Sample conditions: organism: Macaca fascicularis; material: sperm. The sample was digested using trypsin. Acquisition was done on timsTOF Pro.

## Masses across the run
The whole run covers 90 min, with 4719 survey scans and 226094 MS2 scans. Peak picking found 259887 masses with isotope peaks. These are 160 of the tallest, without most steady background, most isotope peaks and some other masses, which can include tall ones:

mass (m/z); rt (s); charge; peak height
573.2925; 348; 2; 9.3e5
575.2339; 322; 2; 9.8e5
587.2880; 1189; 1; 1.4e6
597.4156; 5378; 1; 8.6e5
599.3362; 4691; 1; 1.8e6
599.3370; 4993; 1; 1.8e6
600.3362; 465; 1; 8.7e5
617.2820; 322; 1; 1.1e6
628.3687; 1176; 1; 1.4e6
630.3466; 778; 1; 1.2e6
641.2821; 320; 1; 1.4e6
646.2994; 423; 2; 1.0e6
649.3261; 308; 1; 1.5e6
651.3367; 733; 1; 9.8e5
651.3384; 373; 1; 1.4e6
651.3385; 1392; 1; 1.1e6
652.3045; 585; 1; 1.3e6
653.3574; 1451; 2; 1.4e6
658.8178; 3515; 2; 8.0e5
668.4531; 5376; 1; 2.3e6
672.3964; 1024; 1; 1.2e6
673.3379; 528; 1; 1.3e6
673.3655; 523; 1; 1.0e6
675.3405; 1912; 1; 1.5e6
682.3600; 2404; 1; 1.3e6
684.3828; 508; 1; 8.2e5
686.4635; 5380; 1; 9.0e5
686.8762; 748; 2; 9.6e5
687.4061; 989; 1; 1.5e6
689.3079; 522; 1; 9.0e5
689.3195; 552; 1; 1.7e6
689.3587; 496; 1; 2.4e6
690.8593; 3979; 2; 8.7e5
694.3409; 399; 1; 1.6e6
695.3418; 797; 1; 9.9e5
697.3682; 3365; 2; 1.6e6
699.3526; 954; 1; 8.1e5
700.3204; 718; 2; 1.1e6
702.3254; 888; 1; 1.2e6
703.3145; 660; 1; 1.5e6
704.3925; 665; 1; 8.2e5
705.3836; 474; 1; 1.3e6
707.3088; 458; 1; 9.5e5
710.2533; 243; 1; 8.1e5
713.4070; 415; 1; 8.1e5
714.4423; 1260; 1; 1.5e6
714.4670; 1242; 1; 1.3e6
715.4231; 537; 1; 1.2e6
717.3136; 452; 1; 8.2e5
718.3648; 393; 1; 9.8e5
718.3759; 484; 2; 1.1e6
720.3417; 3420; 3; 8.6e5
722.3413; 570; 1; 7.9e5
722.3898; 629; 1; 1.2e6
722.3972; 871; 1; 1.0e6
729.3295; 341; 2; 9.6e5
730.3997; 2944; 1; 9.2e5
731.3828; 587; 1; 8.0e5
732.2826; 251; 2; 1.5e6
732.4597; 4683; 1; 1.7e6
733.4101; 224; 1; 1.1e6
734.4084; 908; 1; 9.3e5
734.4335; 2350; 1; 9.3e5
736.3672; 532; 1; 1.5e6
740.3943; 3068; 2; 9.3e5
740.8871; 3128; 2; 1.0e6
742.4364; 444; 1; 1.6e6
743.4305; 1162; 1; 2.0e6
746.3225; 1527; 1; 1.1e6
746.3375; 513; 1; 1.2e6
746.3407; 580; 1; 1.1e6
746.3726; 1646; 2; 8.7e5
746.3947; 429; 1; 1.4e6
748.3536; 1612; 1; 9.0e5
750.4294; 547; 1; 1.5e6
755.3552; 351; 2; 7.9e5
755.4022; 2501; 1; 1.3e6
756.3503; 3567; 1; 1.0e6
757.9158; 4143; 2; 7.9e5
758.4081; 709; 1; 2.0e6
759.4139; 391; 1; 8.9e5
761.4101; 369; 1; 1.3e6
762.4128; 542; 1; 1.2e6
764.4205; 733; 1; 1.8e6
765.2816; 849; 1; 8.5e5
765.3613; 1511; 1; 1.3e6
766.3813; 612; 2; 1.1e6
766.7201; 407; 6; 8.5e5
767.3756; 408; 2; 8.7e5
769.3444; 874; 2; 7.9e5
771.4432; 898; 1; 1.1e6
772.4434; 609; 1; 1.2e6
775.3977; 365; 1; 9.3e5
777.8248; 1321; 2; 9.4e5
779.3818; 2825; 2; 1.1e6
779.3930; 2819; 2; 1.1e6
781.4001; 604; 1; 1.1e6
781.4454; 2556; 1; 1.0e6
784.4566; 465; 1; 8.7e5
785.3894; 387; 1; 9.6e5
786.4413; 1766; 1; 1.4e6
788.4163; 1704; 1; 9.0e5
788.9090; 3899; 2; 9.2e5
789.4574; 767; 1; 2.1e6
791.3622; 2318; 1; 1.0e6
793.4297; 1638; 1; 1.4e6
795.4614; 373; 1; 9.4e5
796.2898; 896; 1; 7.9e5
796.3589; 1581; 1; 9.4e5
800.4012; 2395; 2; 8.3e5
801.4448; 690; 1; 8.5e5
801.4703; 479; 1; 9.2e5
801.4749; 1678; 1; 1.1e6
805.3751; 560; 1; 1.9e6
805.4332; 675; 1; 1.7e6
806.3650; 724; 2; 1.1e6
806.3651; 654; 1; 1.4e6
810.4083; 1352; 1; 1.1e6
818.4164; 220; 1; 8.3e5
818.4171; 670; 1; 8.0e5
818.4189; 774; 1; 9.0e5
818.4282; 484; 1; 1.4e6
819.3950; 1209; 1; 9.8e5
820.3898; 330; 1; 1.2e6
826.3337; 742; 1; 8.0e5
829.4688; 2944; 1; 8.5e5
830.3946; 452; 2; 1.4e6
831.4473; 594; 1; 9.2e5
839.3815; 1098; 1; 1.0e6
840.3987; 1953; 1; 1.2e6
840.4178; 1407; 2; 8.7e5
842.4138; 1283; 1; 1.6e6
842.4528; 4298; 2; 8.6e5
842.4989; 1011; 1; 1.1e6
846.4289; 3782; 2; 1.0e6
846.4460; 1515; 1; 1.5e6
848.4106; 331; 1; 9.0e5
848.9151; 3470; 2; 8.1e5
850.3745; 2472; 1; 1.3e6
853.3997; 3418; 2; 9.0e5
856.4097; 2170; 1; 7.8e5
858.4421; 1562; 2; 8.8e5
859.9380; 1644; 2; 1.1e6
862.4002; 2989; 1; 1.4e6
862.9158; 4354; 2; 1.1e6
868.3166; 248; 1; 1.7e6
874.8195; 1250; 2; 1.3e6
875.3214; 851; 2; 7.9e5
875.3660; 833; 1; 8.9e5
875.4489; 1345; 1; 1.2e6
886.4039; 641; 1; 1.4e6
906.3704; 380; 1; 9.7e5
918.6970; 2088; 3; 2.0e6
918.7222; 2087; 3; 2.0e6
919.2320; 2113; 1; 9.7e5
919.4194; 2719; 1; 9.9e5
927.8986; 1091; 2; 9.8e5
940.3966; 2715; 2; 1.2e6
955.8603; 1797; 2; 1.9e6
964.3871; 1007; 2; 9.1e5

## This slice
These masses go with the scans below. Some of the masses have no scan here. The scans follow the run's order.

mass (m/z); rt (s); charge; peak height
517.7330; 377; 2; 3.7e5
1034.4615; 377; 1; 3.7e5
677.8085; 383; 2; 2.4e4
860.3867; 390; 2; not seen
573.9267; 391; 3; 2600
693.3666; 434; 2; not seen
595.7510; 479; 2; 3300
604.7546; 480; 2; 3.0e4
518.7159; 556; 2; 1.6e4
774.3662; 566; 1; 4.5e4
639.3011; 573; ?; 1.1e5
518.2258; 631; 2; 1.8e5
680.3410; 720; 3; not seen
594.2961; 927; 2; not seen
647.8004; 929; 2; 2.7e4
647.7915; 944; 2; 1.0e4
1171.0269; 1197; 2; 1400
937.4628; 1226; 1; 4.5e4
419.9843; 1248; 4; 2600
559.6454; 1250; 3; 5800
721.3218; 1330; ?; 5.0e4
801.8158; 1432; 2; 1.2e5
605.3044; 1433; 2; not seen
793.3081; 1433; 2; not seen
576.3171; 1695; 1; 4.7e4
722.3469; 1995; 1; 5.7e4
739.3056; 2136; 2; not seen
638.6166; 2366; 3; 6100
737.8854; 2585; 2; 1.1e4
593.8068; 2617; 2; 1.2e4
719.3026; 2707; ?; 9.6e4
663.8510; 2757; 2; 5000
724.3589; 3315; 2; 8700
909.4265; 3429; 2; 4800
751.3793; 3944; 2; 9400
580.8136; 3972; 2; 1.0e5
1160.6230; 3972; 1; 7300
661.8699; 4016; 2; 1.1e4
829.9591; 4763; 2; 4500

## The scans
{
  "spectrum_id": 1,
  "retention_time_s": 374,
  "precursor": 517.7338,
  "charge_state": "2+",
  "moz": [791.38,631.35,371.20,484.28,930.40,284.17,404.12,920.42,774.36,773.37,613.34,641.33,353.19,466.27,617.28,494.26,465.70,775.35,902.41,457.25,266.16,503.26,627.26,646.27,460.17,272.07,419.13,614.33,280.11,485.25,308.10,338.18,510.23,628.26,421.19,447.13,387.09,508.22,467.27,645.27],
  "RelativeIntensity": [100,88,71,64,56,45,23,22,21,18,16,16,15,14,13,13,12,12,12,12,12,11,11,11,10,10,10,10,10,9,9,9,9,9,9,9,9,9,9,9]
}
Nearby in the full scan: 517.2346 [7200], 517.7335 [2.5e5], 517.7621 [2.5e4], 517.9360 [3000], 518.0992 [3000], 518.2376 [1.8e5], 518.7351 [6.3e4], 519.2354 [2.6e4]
Annotated peaks:
* 284.17 = y2 +HK
* 371.20 = y3 +S
* 484.28 = y4 +L
* 631.35 = y5 +F
* 791.38 = y6 +C[Carbamidomethyl]
* 920.42 = y7 +E
* 404.12 = b3 +NEC[Carbamidomethyl]
* 266.16 = y2-H2O
* 353.19 = y3-H2O
* 466.27 = y4-H2O
* 613.34 = y5-H2O
* 773.37 = y6-H2O
* 774.36 = y6-NH3
* 902.41 = y7-H2O
* 387.09 = b3-NH3
* 280.11 = int(C[Carbamidomethyl]F-CO)
* 308.10 = int(C[Carbamidomethyl]F)
* 338.18 = int(LSH)
* 421.19 = int(C[Carbamidomethyl]FL)
* 485.25 = int(FLSH)
* 508.22 = int(C[Carbamidomethyl]FLS)
ID: NEC[Carbamidomethyl]FLSHK
How sure: 0.99
Other possibilities: none

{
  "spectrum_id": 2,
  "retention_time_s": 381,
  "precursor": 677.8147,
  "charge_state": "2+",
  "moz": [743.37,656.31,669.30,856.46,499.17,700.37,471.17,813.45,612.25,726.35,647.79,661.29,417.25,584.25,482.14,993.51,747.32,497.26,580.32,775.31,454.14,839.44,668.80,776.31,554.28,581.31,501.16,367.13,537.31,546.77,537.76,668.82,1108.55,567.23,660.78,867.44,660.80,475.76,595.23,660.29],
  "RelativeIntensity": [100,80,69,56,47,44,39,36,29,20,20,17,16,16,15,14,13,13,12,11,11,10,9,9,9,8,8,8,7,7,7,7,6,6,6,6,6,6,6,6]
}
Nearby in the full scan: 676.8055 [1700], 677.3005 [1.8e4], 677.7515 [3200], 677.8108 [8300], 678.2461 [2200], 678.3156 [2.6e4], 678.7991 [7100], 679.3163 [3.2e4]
Annotated peaks:
* 417.25 = y3 +AK[Carbamyl]R
* 580.32 = y4 +Y
* 743.37 = y5 +Y
* 856.46 = y6 +I
* 993.51 = y7 +H
* 497.26 = y7 2+
* 554.28 = y8 2+ +N
* 499.17 = b4
* 612.25 = b5 +I
* 775.31 = b6 +Y
* 726.35 = y5-NH3
* 839.44 = y6-NH3
* 482.14 = b4-NH3
* 595.23 = b5-NH3
* 471.17 = a4
* 584.25 = a5
* 747.32 = a6
* 668.82 = prec-H2O 2+
* 669.30 = prec-NH3 2+
ID: C[Carbamidomethyl]SNHIYYAK[Carbamyl]R
How sure: 0.85
Other possibilities: none

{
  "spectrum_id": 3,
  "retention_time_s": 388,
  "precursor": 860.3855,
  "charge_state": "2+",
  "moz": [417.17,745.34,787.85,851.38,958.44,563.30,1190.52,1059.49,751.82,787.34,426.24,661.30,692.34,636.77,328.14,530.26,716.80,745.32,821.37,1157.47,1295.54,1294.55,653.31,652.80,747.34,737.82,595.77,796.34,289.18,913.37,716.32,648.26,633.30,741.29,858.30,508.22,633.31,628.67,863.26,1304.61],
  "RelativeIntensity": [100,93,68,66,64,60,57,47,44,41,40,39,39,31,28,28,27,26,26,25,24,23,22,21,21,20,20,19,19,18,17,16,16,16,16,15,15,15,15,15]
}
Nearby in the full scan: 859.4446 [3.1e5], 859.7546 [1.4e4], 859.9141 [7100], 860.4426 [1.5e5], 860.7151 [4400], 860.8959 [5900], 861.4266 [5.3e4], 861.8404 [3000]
Annotated peaks:
* 289.18 = y3 +AAK
* 426.24 = y4 +H
* 563.30 = y5 +H
* 692.34 = y6 +E
* 821.37 = y7 +E
* 958.44 = y8 +H
* 1059.49 = y9 +T
* 1190.52 = y10 +M
* 595.77 = y10 2+
* 745.34 = y12 2+ +WI
* 417.17 = b3 +TEW
* 530.26 = b4 +I
* 661.30 = b5 +M
* 1157.47 = b9
* 751.82 = b12 2+ +HHA
* 787.34 = b13 2+ +A
* 633.30 = a5
* 851.38 = prec-H2O 2+
* 787.85 = b13 2+ iso1
ID: TEWIMTHEEHHAAK
How sure: 0.99
Other possibilities: none

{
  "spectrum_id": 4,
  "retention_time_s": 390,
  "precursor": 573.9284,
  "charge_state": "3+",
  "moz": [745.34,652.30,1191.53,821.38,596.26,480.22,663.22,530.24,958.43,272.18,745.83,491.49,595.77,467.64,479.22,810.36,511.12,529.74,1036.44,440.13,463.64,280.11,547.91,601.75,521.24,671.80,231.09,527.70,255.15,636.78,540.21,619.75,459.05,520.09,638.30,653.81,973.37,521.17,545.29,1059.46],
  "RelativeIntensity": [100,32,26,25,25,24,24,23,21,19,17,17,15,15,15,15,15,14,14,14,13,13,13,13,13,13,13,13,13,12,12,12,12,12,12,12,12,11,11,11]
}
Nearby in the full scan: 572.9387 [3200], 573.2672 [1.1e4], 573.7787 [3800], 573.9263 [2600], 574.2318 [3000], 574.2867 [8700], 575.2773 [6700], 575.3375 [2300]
Same neutral mass as scan 3, in a different charge state and at about the same time. Recurring here: scan 3's y7, y8, y10 2+ and y12 2+.
Annotated peaks:
* 821.38 = y7
* 958.43 = y8 +H
* 530.24 = y9 2+ +T
* 595.77 = y10 2+ +M
* 652.30 = y11 2+ +I
* 745.34 = y12 2+ +W
* 231.09 = b2 +TE
* 521.24 = y9-H2O 2+
ID: TEWIMTHEEHHAAK
How sure: 0.90
Other possibilities: none

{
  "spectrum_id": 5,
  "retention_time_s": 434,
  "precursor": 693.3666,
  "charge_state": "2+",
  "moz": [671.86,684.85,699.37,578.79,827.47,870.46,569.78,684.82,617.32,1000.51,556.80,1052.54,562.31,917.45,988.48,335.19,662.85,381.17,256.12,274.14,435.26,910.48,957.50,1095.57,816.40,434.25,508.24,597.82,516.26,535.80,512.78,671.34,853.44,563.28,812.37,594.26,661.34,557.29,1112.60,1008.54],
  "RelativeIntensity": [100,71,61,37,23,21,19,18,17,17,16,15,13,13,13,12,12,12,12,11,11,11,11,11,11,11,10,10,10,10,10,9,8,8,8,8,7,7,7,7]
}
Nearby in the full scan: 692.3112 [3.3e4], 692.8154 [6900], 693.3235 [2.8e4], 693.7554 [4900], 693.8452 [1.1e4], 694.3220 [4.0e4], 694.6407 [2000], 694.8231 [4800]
Annotated peaks:
* 335.19 = y3 +STK
* 434.25 = y4 +V
* 562.31 = y5 +Q
* 699.37 = y6 +H
* 870.46 = y7 +K[Carbamyl]
* 1112.60 = y9 +LE
* 556.80 = y9 2+
* 274.14 = b3 +SSV
* 516.26 = b5 +LE
* 569.78 = b10 2+
* 853.44 = y7-NH3
* 1095.57 = y9-NH3
* 597.82 = y10-NH3 2+
* 256.12 = b3-H2O
* 684.85 = prec-NH3 2+
ID: SSVLEK[Carbamyl]HQVSTK
How sure: 0.90
Other possibilities: none

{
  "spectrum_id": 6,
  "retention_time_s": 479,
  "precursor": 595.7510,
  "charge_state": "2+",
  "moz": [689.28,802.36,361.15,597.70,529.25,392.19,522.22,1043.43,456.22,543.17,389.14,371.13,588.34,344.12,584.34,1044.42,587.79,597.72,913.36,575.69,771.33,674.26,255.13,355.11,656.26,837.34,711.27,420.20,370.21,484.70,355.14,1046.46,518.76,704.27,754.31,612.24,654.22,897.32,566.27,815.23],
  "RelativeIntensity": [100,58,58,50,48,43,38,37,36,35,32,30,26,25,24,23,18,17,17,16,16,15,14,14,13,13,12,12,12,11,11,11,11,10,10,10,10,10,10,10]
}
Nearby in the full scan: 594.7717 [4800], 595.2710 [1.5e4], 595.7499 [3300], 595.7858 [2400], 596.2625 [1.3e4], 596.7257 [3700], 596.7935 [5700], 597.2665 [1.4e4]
Annotated peaks:
* 392.19 = y4
* 529.25 = y5 +H
* 689.28 = y6 +C[Carbamidomethyl]
* 802.36 = y7 +I
* 1043.43 = y10 +DGS[Dehydrated]
* 522.22 = y10 2+
* 389.14 = b4
* 913.36 = b9
* 371.13 = b4-H2O
* 361.15 = a4
* 355.11 = int(C[Carbamidomethyl]HG)
ID: FDGS[Dehydrated]IC[Carbamidomethyl]HGGMK
How sure: 0.45
Other possibilities: FD[Dehydrated]GSIC[Carbamidomethyl]HGGMK, probability 0.45
Positional isomers that this scan does not fully resolve.

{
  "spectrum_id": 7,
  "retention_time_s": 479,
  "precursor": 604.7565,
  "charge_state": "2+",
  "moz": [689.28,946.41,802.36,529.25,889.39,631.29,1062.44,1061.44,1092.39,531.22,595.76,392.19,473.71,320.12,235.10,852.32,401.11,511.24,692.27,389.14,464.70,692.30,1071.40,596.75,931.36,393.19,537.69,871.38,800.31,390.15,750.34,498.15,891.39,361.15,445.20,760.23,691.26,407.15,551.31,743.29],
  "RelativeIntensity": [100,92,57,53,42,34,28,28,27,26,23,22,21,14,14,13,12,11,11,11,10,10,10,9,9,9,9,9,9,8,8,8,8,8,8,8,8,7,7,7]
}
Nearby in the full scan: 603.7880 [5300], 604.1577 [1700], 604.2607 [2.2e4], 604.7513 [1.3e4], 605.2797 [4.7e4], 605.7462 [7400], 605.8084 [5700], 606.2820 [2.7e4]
Annotated peaks:
* 392.19 = y4
* 529.25 = y5 +H
* 689.28 = y6 +C[Carbamidomethyl]
* 802.36 = y7 +I
* 889.39 = y8 +S
* 445.20 = y8 2+
* 946.41 = y9 +G
* 473.71 = y9 2+
* 1061.44 = y10 +D
* 531.22 = y10 2+
* 320.12 = b3 +FDG
* 407.15 = b4 +S
* 931.36 = b9
* 871.38 = y8-H2O
* 464.70 = y9-H2O 2+
* 389.14 = b4-H2O
* 235.10 = a2
* 595.76 = prec-H2O 2+
* 1062.44 = y10 iso1
ID: FDGSIC[Carbamidomethyl]HGGMK
How sure: 0.99
Other possibilities: none

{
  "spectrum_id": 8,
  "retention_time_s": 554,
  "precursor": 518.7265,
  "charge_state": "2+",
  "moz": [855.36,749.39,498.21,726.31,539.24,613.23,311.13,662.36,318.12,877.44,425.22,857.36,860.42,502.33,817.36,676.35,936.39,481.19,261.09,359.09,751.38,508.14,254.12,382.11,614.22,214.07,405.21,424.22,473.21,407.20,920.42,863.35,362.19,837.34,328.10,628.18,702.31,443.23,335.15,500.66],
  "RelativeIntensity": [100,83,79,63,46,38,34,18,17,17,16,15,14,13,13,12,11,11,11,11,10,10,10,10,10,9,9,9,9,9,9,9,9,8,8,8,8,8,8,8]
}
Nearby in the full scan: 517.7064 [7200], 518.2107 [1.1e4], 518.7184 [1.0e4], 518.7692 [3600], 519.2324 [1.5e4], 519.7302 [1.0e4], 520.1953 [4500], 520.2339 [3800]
Annotated peaks: none
ID: unknown

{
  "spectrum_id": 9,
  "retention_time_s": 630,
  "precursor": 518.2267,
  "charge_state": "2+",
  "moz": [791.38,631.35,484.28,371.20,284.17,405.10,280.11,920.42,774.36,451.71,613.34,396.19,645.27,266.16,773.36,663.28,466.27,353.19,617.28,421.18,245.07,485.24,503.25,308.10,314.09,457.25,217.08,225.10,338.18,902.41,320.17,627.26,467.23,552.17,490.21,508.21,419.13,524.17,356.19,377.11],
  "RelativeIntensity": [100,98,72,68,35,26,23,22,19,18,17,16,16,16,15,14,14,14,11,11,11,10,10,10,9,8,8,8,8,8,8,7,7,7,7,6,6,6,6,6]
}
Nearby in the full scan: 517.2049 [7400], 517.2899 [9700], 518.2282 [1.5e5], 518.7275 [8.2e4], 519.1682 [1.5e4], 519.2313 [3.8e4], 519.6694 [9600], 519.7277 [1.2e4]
Compared with scan 1, this peptide measures about 0.99 Da heavier. Recurring here: that scan's y2, y3, y4, y5, y6 and y7. Moved by the same mass: that scan's b3 to 405.10.
Annotated peaks:
* 284.17 = y2 +HK
* 371.20 = y3 +S
* 484.28 = y4 +L
* 631.35 = y5 +F
* 791.38 = y6 +C[Carbamidomethyl]
* 396.19 = y6 2+
* 920.42 = y7 +E
* 245.07 = b2 +N[Deamidated]E
* 405.10 = b3 +C[Carbamidomethyl]
* 552.17 = b4 +F
* 266.16 = y2-H2O
* 353.19 = y3-H2O
* 466.27 = y4-H2O
* 613.34 = y5-H2O
* 773.36 = y6-H2O
* 774.36 = y6-NH3
* 902.41 = y7-H2O
* 451.71 = y7-H2O 2+
* 217.08 = a2
* 377.11 = a3
* 524.17 = a4
* 225.10 = int(SH)
* 280.11 = int(C[Carbamidomethyl]F-CO)
* 308.10 = int(C[Carbamidomethyl]F)
* 320.17 = int(LSH-H2O)
* 338.18 = int(LSH)
* 421.18 = int(C[Carbamidomethyl]FL)
* 485.24 = int(FLSH)
* 508.21 = int(C[Carbamidomethyl]FLS)
ID: N[Deamidated]EC[Carbamidomethyl]FLSHK
How sure: 0.99
Other possibilities: none

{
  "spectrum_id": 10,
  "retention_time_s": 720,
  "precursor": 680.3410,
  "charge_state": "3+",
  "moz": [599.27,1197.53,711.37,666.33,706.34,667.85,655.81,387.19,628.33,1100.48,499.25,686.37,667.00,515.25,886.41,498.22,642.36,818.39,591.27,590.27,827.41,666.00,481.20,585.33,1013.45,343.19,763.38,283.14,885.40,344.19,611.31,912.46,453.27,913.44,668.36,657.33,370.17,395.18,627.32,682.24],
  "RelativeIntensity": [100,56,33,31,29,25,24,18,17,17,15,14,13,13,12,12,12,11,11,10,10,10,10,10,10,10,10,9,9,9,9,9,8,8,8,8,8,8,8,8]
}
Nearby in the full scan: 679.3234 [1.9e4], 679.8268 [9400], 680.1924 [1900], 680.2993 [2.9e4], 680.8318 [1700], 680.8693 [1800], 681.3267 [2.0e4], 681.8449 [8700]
Annotated peaks:
* 499.25 = y4
* 885.40 = y7 +EQE
* 1013.45 = y8 +Q
* 1100.48 = y9 +S
* 1197.53 = y10 +P
* 599.27 = y10 2+
* 655.81 = y11 2+ +I
* 706.34 = y12 2+ +T
* 912.46 = y15 2+ +K[Carbamyl]QI
* 387.19 = b3 +SQK[Carbamyl]
* 515.25 = b4 +Q
* 628.33 = b5 +I
* 344.19 = y3-H2O
* 590.27 = y10-H2O 2+
* 818.39 = y14-NH3 2+
* 370.17 = b3-NH3
* 498.22 = b4-NH3
* 611.31 = b5-NH3
* 711.37 = b6-H2O
* 343.19 = int(QIT)
ID: SQK[Carbamyl]QITIPSQEQEHSQK
How sure: 0.70
Other possibilities: [Carbamyl]-SQKQITIPSQEQEHSQK, probability 0.20
Positional isomers that this scan does not fully resolve.

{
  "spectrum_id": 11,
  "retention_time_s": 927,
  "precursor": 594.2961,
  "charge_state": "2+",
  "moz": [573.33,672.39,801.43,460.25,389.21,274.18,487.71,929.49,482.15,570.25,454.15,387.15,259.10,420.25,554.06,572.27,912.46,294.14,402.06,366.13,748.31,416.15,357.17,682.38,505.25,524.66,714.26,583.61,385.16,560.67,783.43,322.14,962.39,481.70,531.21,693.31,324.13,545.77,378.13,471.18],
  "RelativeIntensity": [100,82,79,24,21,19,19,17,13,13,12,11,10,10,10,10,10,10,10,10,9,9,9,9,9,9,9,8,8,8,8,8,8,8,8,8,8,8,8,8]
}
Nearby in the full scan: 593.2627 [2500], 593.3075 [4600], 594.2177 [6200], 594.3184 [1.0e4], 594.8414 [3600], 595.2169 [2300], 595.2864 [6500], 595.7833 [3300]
Annotated peaks:
* 274.18 = y2 +VR
* 389.21 = y3 +D
* 460.25 = y4 +A
* 573.33 = y5 +L
* 672.39 = y6 +V
* 801.43 = y7 +E
* 929.49 = y8 +Q
* 259.10 = b3 +SGN
* 387.15 = b4 +Q
* 783.43 = y7-H2O
* 912.46 = y8-NH3
ID: SGNQEVLADVR
How sure: 0.99
Other possibilities: none

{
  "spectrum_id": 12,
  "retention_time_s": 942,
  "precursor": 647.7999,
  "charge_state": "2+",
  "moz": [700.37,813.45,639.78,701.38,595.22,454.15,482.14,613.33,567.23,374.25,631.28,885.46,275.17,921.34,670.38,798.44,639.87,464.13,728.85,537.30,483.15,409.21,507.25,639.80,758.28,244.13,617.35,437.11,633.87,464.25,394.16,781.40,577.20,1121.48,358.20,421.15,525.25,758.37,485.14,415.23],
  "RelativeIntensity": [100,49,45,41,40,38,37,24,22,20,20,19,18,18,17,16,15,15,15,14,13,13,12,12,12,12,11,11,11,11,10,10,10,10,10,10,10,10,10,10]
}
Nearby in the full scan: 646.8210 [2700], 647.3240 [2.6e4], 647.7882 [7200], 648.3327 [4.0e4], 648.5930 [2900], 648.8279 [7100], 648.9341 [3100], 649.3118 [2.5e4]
Annotated peaks:
* 374.25 = y3 +AKR
* 537.30 = y4 +Y
* 700.37 = y5 +Y
* 813.45 = y6 +I
* 482.14 = b4
* 595.22 = b5 +I
* 758.28 = b6 +Y
* 921.34 = b7 +Y
* 464.13 = b4-H2O
* 577.20 = b5-H2O
* 454.15 = a4
* 567.23 = a5
ID: C[Carbamidomethyl]SN[Ammonia-loss]HIYYAKR
How sure: 0.40
Other possibilities: none

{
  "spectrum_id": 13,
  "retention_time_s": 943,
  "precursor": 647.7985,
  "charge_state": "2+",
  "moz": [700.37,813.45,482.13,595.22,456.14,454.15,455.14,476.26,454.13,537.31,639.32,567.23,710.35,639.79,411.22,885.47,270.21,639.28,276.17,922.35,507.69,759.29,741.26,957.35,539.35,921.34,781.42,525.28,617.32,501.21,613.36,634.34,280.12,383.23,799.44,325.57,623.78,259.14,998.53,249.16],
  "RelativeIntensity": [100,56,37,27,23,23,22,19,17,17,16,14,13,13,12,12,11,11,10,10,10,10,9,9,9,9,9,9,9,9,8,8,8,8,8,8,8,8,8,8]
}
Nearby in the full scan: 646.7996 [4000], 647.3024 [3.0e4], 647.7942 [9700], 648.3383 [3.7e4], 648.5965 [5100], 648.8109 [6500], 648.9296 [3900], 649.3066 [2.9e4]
Annotated peaks:
* 537.31 = y4
* 700.37 = y5 +Y
* 813.45 = y6 +I
* 482.13 = b4
* 595.22 = b5 +I
* 921.34 = b7 +YY
* 741.26 = b6-NH3
* 454.15 = a4
* 567.23 = a5
* 639.28 = prec-NH3 2+
* 639.79 = prec-NH3 2+ iso1
* 922.35 = b7 iso1
ID: C[Carbamidomethyl]SN[Ammonia-loss]HIYYAKR
How sure: 0.40
Other possibilities: none

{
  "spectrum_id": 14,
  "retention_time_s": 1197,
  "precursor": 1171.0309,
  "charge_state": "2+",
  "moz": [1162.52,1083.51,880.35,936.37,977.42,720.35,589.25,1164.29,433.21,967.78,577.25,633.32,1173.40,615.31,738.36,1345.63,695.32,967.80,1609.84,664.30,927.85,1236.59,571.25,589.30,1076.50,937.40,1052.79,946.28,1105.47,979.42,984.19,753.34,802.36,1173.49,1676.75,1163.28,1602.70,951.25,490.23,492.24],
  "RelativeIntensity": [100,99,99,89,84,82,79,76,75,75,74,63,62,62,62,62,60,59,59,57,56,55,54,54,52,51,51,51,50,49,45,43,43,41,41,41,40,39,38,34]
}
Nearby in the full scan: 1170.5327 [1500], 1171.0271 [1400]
Annotated peaks:
* 433.21 = y4
* 490.23 = y5 +G
* 664.30 = y7 +SS
* 880.35 = y9 +SE
* 977.42 = y10 +P
* 1105.47 = y11 +Q
* 753.34 = y15 2+
* 1602.70 = y16 +P
* 738.36 = b7
* 1676.75 = b16
* 633.32 = b6-H2O
* 720.35 = b7-H2O
* 1345.63 = b13-H2O
ID: SLSYLSSPQQGSQPSESSGGNSR selected as M+1
How sure: 0.90
Other possibilities: none

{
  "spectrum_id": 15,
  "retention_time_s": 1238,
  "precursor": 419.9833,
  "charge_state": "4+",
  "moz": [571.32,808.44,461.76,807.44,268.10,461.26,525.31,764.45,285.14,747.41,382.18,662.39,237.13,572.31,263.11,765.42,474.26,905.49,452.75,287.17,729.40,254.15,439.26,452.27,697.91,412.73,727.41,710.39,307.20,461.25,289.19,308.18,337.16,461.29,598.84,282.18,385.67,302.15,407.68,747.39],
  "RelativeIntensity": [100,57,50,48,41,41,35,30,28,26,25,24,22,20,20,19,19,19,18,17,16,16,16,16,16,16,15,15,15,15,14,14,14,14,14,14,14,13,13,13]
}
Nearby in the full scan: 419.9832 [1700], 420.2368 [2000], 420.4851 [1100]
Annotated peaks:
* 474.26 = y4
* 571.32 = y5 +P
* 727.41 = y6 +R
* 412.73 = y7 2+ +P
* 461.26 = y8 2+ +P
* 525.31 = y9 2+ +K
* 598.84 = y10 2+ +F
* 765.42 = y13 2+ +HPV
* 285.14 = b2 +FH
* 382.18 = b3 +P
* 710.39 = y6-NH3
* 807.44 = y7-NH3
* 452.27 = y8-H2O 2+
* 452.75 = y8-NH3 2+
ID: FHPVFKPPRPLEGR
How sure: 0.99
Other possibilities: none

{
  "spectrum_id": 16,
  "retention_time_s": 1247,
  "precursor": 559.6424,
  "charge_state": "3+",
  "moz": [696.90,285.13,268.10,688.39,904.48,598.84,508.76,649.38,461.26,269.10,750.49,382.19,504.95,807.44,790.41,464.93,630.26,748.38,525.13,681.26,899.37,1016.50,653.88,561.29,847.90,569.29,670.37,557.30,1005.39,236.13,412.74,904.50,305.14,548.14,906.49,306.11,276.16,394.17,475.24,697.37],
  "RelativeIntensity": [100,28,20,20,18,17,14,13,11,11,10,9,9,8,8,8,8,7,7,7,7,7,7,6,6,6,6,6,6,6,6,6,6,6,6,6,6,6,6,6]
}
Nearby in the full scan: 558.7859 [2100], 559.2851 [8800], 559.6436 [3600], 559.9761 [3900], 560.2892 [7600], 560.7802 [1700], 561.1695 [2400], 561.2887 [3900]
Same neutral mass as scan 15, in a different charge state and at about the same time. Recurring here: that scan's b2, b3, y8 2+ and y10 2+.
Annotated peaks:
* 412.74 = y7 2+
* 461.26 = y8 2+ +P
* 598.84 = y10 2+ +FK
* 696.90 = y12 2+ +PV
* 285.13 = b2 +FH
* 382.19 = b3 +P
* 807.44 = y7-NH3
* 904.50 = y8-NH3
* 688.39 = y12-NH3 2+
ID: FHPVFKPPRPLEGR
How sure: 0.90
Other possibilities: none

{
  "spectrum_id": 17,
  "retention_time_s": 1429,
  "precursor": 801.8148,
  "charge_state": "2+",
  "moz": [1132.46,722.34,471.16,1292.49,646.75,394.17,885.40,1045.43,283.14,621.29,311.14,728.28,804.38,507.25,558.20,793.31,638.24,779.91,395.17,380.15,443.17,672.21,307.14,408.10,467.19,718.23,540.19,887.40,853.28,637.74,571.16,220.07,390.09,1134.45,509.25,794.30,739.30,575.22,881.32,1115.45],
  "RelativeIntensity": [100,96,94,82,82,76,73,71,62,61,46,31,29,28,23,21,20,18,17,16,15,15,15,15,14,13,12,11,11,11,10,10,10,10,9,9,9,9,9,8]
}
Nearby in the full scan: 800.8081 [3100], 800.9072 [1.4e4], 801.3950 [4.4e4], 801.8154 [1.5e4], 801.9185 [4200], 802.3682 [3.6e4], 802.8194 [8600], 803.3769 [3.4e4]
Annotated peaks:
* 307.14 = y2 +C[Carbamidomethyl]K
* 394.17 = y3 +S
* 507.25 = y4 +L
* 621.29 = y5 +N
* 722.34 = y6 +T
* 885.40 = y7 +Y
* 1045.43 = y8 +C[Carbamidomethyl]
* 1132.46 = y9 +S
* 1292.49 = y10 +C[Carbamidomethyl]
* 646.75 = y10 2+
* 728.28 = y11 2+ +Y
* 311.14 = b2 +FY
* 471.16 = b3 +C[Carbamidomethyl]
* 558.20 = b4 +S
* 718.23 = b5 +C[Carbamidomethyl]
* 637.74 = y10-H2O 2+
* 540.19 = b4-H2O
* 283.14 = a2
* 443.17 = a3
* 390.09 = int(C[Carbamidomethyl]SC[Carbamidomethyl]-H2O)
* 408.10 = int(C[Carbamidomethyl]SC[Carbamidomethyl])
* 571.16 = int(YC[Carbamidomethyl]SC[Carbamidomethyl])
ID: FYC[Carbamidomethyl]SC[Carbamidomethyl]YTNLSC[Carbamidomethyl]K
How sure: 0.99
Other possibilities: none

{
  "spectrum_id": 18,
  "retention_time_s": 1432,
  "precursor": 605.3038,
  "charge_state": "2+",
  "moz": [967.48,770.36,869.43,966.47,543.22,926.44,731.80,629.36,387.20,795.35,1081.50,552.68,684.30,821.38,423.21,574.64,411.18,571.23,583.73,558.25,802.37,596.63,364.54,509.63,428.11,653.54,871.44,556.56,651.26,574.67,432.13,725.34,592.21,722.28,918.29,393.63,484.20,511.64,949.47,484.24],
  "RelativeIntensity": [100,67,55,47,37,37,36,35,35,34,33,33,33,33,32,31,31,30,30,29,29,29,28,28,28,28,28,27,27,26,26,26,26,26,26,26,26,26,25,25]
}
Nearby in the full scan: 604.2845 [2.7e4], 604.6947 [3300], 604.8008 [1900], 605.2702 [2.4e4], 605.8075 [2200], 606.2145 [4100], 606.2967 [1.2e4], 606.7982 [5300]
Annotated peaks:
* 770.36 = y6
* 869.43 = y7 +V
* 966.47 = y8 +P
* 1081.50 = y9 +D
* 926.44 = b8
* 423.21 = b4-NH3
ID: KDPVEDELHK
How sure: 0.99
Other possibilities: none

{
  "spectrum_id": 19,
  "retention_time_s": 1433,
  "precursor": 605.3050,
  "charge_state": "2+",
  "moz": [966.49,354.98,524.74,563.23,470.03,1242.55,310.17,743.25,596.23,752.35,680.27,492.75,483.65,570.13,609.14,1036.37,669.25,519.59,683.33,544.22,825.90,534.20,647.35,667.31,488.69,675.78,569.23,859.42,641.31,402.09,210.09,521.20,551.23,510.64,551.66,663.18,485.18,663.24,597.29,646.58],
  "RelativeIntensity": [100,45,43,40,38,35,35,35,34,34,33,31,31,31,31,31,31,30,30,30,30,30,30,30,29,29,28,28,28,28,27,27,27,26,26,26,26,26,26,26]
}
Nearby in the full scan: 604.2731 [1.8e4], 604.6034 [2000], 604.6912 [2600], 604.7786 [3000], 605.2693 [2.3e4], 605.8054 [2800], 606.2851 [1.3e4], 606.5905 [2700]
Annotated peaks:
* 641.31 = y5
* 966.49 = y8 +PVE
* 752.35 = y6-H2O
ID: KDPVEDELHK
How sure: 0.35
Other possibilities: none

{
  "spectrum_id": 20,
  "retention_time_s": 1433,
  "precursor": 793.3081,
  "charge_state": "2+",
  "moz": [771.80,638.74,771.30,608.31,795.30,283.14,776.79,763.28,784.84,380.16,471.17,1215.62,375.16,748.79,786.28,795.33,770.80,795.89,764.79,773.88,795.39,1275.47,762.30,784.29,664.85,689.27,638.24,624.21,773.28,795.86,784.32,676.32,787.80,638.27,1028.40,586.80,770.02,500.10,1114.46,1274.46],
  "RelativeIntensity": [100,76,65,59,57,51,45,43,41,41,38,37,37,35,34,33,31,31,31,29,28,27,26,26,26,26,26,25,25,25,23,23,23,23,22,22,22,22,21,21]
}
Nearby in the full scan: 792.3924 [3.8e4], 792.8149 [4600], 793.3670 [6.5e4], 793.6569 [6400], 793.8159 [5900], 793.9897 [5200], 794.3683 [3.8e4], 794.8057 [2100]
Annotated peaks: none
ID: unknown

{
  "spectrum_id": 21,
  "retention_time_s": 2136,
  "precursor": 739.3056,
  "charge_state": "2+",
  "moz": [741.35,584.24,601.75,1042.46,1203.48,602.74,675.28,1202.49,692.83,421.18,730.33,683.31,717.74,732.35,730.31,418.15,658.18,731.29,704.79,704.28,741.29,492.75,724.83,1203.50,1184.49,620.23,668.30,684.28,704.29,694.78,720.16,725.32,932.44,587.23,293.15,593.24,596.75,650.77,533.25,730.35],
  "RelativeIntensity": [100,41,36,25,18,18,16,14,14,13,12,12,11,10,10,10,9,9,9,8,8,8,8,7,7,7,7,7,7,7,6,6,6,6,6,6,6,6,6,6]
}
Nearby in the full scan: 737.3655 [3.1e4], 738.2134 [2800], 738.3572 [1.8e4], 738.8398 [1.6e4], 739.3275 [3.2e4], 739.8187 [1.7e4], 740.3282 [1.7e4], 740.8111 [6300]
Annotated peaks:
* 421.18 = y4
* 584.24 = y5 +Y
* 683.31 = y6 +V
* 1042.46 = y9 +ET[Dehydrated]F
* 1202.49 = y10 +C[Carbamidomethyl]
* 601.75 = y10 2+
* 675.28 = y11 2+ +F
* 1184.49 = y10-H2O
* 593.24 = y10-NH3 2+
* 694.78 = y12-H2O 2+
* 418.15 = b4-H2O
* 730.31 = prec-H2O 2+
ID: AGFC[Carbamidomethyl]ET[Dehydrated]FVYGGC[Carbamidomethyl]K
How sure: 0.60
Other possibilities: AGFC[Carbamidomethyl]E[Dehydrated]TFVYGGC[Carbamidomethyl]K, probability 0.30
Positional isomers that this scan does not fully resolve.

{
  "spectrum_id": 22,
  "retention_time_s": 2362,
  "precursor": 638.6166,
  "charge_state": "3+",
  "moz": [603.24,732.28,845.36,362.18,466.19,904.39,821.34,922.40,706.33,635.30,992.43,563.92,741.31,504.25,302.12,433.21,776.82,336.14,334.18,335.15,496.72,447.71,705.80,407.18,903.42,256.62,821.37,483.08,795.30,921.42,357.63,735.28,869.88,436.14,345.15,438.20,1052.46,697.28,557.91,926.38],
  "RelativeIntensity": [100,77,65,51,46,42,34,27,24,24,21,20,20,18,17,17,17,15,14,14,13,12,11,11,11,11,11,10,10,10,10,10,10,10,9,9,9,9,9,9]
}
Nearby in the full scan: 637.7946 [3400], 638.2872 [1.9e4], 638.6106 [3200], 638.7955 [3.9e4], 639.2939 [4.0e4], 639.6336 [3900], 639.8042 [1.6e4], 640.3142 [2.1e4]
Annotated peaks:
* 821.37 = y7
* 992.43 = b9
ID: VNINDSGEYTC[Carbamidomethyl]KAENSI
How sure: 0.60
Other possibilities: none

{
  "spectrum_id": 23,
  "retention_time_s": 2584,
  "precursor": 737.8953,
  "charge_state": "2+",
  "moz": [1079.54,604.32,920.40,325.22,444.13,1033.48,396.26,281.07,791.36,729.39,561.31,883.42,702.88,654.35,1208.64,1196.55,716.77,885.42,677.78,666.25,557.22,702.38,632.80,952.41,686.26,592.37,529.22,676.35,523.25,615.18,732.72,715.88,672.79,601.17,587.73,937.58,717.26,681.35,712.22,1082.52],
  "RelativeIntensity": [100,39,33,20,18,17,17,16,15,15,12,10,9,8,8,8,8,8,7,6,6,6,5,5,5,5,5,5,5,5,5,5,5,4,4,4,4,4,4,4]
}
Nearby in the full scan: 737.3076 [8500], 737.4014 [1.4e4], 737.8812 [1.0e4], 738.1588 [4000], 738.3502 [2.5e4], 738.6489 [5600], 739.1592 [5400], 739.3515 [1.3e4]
Annotated peaks:
* 523.25 = y5
* 883.42 = y8 +NFV
* 1079.54 = y10 +PV
* 604.32 = y11 2+ +K
* 702.38 = y13 2+ +PV
* 396.26 = b4
* 592.37 = b6 +PV
* 729.39 = prec-NH3 2+
* 325.22 = int(PVK)
* 702.88 = y13 2+ iso1
ID: APVKPVNFVSSSSR
How sure: 0.85
Other possibilities: none

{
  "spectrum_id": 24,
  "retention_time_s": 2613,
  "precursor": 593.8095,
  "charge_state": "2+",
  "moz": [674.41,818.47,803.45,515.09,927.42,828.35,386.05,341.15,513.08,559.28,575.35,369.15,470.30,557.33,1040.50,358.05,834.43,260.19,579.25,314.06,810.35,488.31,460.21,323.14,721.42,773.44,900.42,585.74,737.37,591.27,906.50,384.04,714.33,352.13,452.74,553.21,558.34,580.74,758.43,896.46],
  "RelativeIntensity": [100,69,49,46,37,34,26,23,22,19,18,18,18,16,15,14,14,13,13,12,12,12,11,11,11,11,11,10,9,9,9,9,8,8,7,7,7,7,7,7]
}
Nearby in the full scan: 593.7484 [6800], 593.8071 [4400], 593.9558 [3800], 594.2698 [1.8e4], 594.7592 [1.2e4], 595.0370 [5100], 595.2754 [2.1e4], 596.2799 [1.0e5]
Annotated peaks:
* 260.19 = y2 +LK
* 721.42 = y6
* 818.47 = y7 +P
* 369.15 = b4
* 828.35 = b8
* 927.42 = b9 +V
* 1040.50 = b10 +L
* 557.33 = y5-NH3
* 810.35 = b8-H2O
* 341.15 = a4
* 460.21 = int(PFSQ)
* 559.28 = int(PFSQV)
ID: SGSHPFSQVLK
How sure: 0.99
Other possibilities: none

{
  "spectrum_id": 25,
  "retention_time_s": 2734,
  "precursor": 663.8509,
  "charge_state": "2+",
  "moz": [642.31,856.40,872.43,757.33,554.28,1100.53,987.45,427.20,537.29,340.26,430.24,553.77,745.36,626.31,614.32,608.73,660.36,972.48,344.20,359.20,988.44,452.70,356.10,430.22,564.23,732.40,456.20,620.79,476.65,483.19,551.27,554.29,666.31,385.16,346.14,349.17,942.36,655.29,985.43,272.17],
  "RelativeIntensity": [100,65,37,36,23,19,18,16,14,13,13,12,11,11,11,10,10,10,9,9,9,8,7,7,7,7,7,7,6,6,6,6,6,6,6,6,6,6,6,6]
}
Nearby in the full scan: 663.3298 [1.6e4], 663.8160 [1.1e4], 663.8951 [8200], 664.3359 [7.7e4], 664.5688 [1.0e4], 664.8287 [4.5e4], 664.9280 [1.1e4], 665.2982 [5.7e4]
Annotated peaks:
* 359.20 = y3 +PSR
* 430.24 = y4 +A
* 642.31 = y6 +PD
* 757.33 = y7 +D
* 856.40 = y8 +V
* 987.45 = y9 +M
* 1100.53 = y10 +L
* 340.26 = b3 +ILL
* 344.20 = int(LMV)
* 346.14 = int(MVD)
ID: ILLMVDPDAPSR
How sure: 0.99
Other possibilities: none

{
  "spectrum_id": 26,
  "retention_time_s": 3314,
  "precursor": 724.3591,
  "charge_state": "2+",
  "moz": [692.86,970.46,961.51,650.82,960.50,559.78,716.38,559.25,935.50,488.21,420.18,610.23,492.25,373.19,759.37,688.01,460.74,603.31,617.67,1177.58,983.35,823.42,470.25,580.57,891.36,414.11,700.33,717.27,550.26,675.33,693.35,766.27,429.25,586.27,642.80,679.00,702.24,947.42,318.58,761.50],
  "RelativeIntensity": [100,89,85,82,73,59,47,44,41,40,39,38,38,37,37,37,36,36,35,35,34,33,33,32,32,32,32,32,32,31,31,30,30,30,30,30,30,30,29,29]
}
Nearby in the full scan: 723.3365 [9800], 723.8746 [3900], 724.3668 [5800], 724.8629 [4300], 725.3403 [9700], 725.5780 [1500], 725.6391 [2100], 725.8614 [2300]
Annotated peaks:
* 716.38 = y6
* 960.50 = y8 +PF
* 650.82 = y11 2+ +PDQ
* 488.21 = b4
* 961.51 = y8 iso1
ID: FPDQPFIALEDR
How sure: 0.90
Other possibilities: none

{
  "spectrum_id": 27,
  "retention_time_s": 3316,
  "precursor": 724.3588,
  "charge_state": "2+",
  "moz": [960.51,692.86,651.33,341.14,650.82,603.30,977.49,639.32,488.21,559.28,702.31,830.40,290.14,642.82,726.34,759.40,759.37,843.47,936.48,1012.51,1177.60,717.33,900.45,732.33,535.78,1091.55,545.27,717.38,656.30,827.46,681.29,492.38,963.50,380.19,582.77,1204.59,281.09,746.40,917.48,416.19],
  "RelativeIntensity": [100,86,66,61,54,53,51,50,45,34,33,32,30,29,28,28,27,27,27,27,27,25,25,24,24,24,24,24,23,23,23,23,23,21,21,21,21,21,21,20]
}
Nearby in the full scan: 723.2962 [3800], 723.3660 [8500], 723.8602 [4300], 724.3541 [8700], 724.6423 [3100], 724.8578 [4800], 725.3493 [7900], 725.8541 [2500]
The same precursor as scan 26 and at about the same time. Recurring here: that scan's b4, y8 and y11 2+.
Annotated peaks:
* 290.14 = y2 +DR
* 603.30 = y5 +ALE
* 960.51 = y8 +PFI
* 650.82 = y11 2+ +PDQ
* 488.21 = b4
* 732.33 = b6 +PF
* 535.78 = y9-H2O 2+
* 1012.51 = b9-NH3
* 341.14 = int(PDQ)
* 651.33 = y11 2+ iso1
ID: FPDQPFIALEDR
How sure: 0.90
Other possibilities: none

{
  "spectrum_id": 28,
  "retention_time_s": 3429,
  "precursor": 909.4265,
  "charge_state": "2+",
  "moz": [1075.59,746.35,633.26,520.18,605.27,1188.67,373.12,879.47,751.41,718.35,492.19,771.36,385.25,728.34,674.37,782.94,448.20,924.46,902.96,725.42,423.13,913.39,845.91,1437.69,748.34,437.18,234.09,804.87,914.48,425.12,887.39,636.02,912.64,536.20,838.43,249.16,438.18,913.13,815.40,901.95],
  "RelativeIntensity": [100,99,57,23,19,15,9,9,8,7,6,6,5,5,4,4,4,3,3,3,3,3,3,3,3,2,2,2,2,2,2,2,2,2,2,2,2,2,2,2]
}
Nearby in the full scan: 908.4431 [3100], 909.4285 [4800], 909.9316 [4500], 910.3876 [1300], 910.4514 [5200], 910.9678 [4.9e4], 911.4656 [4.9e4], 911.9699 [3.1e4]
Annotated peaks:
* 448.20 = y4
* 674.37 = y6 +LL
* 924.46 = y8 +SY
* 771.36 = y14 2+
* 437.18 = b3 +IYC[Carbamidomethyl]
* 249.16 = a2
ID: IYC[Carbamidomethyl]TGGELSYLLGEDK
How sure: 0.90
Other possibilities: none

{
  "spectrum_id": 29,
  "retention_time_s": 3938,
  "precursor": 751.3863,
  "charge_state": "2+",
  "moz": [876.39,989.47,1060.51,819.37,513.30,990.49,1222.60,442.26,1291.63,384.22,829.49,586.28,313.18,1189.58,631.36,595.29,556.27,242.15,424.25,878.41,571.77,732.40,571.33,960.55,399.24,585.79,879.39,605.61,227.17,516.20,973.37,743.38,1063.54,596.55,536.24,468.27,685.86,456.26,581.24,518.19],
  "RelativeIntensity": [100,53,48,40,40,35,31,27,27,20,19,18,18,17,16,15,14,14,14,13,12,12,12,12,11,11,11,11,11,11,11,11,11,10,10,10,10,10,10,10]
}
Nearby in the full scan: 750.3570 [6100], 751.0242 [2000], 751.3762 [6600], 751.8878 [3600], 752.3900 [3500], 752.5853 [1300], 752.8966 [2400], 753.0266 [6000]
Annotated peaks:
* 536.24 = y5
* 819.37 = y7 +PW
* 876.39 = y8 +G
* 989.47 = y9 +L
* 1060.51 = y10 +A
* 442.26 = b4
* 513.30 = b5 +A
* 585.79 = y11-H2O 2+
* 424.25 = b4-H2O
* 227.17 = int(IL)
* 242.15 = int(LQ)
ID: SILQALGPWMNSGK
How sure: 0.90
Other possibilities: none

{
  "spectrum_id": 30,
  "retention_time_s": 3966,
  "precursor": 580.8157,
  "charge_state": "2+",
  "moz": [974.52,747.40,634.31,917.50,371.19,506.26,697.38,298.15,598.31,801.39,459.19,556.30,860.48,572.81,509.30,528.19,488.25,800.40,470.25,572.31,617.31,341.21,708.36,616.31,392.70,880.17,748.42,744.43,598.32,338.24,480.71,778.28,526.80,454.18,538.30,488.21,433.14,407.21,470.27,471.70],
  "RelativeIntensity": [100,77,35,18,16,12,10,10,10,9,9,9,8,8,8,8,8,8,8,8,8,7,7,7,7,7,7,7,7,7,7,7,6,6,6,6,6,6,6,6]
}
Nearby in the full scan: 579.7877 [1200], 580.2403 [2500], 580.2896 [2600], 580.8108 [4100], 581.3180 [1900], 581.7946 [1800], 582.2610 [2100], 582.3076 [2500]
Annotated peaks:
* 506.26 = y4
* 634.31 = y5 +Q
* 747.40 = y6 +L
* 860.48 = y7 +L
* 917.50 = y8 +G
* 974.52 = y9 +G
* 488.25 = y4-H2O
* 616.31 = y5-H2O
* 509.30 = b6-H2O
* 572.31 = prec-NH3 2+
* 341.21 = int(GGLL)
* 572.81 = prec-NH3 2+ iso1
ID: SVGGLLQEVMK
How sure: 0.99
Other possibilities: none

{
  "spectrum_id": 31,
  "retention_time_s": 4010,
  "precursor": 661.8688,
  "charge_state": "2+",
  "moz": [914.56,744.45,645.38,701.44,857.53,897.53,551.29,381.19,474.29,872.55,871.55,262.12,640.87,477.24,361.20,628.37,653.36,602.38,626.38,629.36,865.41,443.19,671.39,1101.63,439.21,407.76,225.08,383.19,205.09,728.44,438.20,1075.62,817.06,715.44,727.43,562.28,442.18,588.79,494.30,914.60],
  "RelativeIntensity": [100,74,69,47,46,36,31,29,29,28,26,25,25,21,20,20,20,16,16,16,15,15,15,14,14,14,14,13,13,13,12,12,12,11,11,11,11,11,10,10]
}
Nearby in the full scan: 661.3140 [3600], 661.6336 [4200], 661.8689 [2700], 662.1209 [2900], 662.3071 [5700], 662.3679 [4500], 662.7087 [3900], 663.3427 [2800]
Annotated peaks:
* 361.20 = y3 +DVK
* 474.29 = y4 +L
* 645.38 = y5 +K[Carbamyl]
* 744.45 = y6 +V
* 914.56 = y8 +GL
* 205.09 = b2 +GF
* 262.12 = b3 +G
* 727.43 = y6-NH3
* 897.53 = y8-NH3
ID: GFGFGLVK[Carbamyl]LDVK
How sure: 0.40
Other possibilities: none

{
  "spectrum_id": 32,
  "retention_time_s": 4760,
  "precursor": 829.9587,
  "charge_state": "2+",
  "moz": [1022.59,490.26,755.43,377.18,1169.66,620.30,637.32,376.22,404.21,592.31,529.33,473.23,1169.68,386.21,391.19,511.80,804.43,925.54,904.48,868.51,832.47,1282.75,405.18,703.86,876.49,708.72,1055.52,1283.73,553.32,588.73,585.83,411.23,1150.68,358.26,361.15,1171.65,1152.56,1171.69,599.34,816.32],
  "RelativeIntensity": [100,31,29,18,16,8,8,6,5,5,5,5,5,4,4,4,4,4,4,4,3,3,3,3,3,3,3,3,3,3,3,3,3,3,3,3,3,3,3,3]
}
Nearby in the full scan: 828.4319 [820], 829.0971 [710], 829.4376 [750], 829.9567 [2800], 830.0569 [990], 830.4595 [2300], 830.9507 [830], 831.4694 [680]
Annotated peaks:
* 529.33 = y4
* 755.43 = y6 +PE
* 868.51 = y7 +I
* 925.54 = y8 +G
* 1022.59 = y9 +P
* 511.80 = y9 2+
* 1169.66 = y10 +F
* 1282.75 = y11 +L
* 377.18 = b3 +NVY
* 490.26 = b4 +L
* 637.32 = b5 +F
* 904.48 = b8 +PGI
* 473.23 = b4-NH3
* 620.30 = b5-NH3
* 876.49 = a8
ID: NVYLFPGIPELLQR
How sure: 0.90
Other possibilities: none

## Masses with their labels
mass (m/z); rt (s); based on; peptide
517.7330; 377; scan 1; NEC[Carbamidomethyl]FLSHK
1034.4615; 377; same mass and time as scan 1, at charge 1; NEC[Carbamidomethyl]FLSHK
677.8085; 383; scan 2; C[Carbamidomethyl]SNHIYYAK[Carbamyl]R
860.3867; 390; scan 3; TEWIMTHEEHHAAK
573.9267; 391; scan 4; TEWIMTHEEHHAAK
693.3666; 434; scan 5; SSVLEK[Carbamyl]HQVSTK
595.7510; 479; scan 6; FDGS[Dehydrated]IC[Carbamidomethyl]HGGMK (site uncertain)
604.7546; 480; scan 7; FDGSIC[Carbamidomethyl]HGGMK
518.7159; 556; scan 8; unlabelled
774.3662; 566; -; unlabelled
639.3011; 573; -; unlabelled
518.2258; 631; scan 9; N[Deamidated]EC[Carbamidomethyl]FLSHK
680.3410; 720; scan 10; SQK[Carbamyl]QITIPSQEQEHSQK (site uncertain)
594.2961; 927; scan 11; SGNQEVLADVR
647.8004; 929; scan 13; C[Carbamidomethyl]SN[Ammonia-loss]HIYYAKR (only a guess)
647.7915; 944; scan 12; C[Carbamidomethyl]SN[Ammonia-loss]HIYYAKR (only a guess)
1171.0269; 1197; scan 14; SLSYLSSPQQGSQPSESSGGNSR selected as M+1
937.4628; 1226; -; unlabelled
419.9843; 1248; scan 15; FHPVFKPPRPLEGR
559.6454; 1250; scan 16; FHPVFKPPRPLEGR
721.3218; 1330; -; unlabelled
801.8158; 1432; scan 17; FYC[Carbamidomethyl]SC[Carbamidomethyl]YTNLSC[Carbamidomethyl]K
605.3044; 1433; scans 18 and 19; KDPVEDELHK
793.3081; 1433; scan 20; unlabelled
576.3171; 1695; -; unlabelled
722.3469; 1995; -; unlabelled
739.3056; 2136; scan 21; AGFC[Carbamidomethyl]ET[Dehydrated]FVYGGC[Carbamidomethyl]K (site uncertain)
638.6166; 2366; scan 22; VNINDSGEYTC[Carbamidomethyl]KAENSI (uncertain)
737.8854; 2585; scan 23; APVKPVNFVSSSSR
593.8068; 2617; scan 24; SGSHPFSQVLK
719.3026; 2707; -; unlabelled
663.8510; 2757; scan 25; ILLMVDPDAPSR
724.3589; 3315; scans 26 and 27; FPDQPFIALEDR
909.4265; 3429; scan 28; IYC[Carbamidomethyl]TGGELSYLLGEDK
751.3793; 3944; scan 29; SILQALGPWMNSGK
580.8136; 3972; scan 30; SVGGLLQEVMK
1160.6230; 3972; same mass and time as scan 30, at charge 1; SVGGLLQEVMK
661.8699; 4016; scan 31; GFGFGLVK[Carbamyl]LDVK (only a guess)
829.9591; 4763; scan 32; NVYLFPGIPELLQR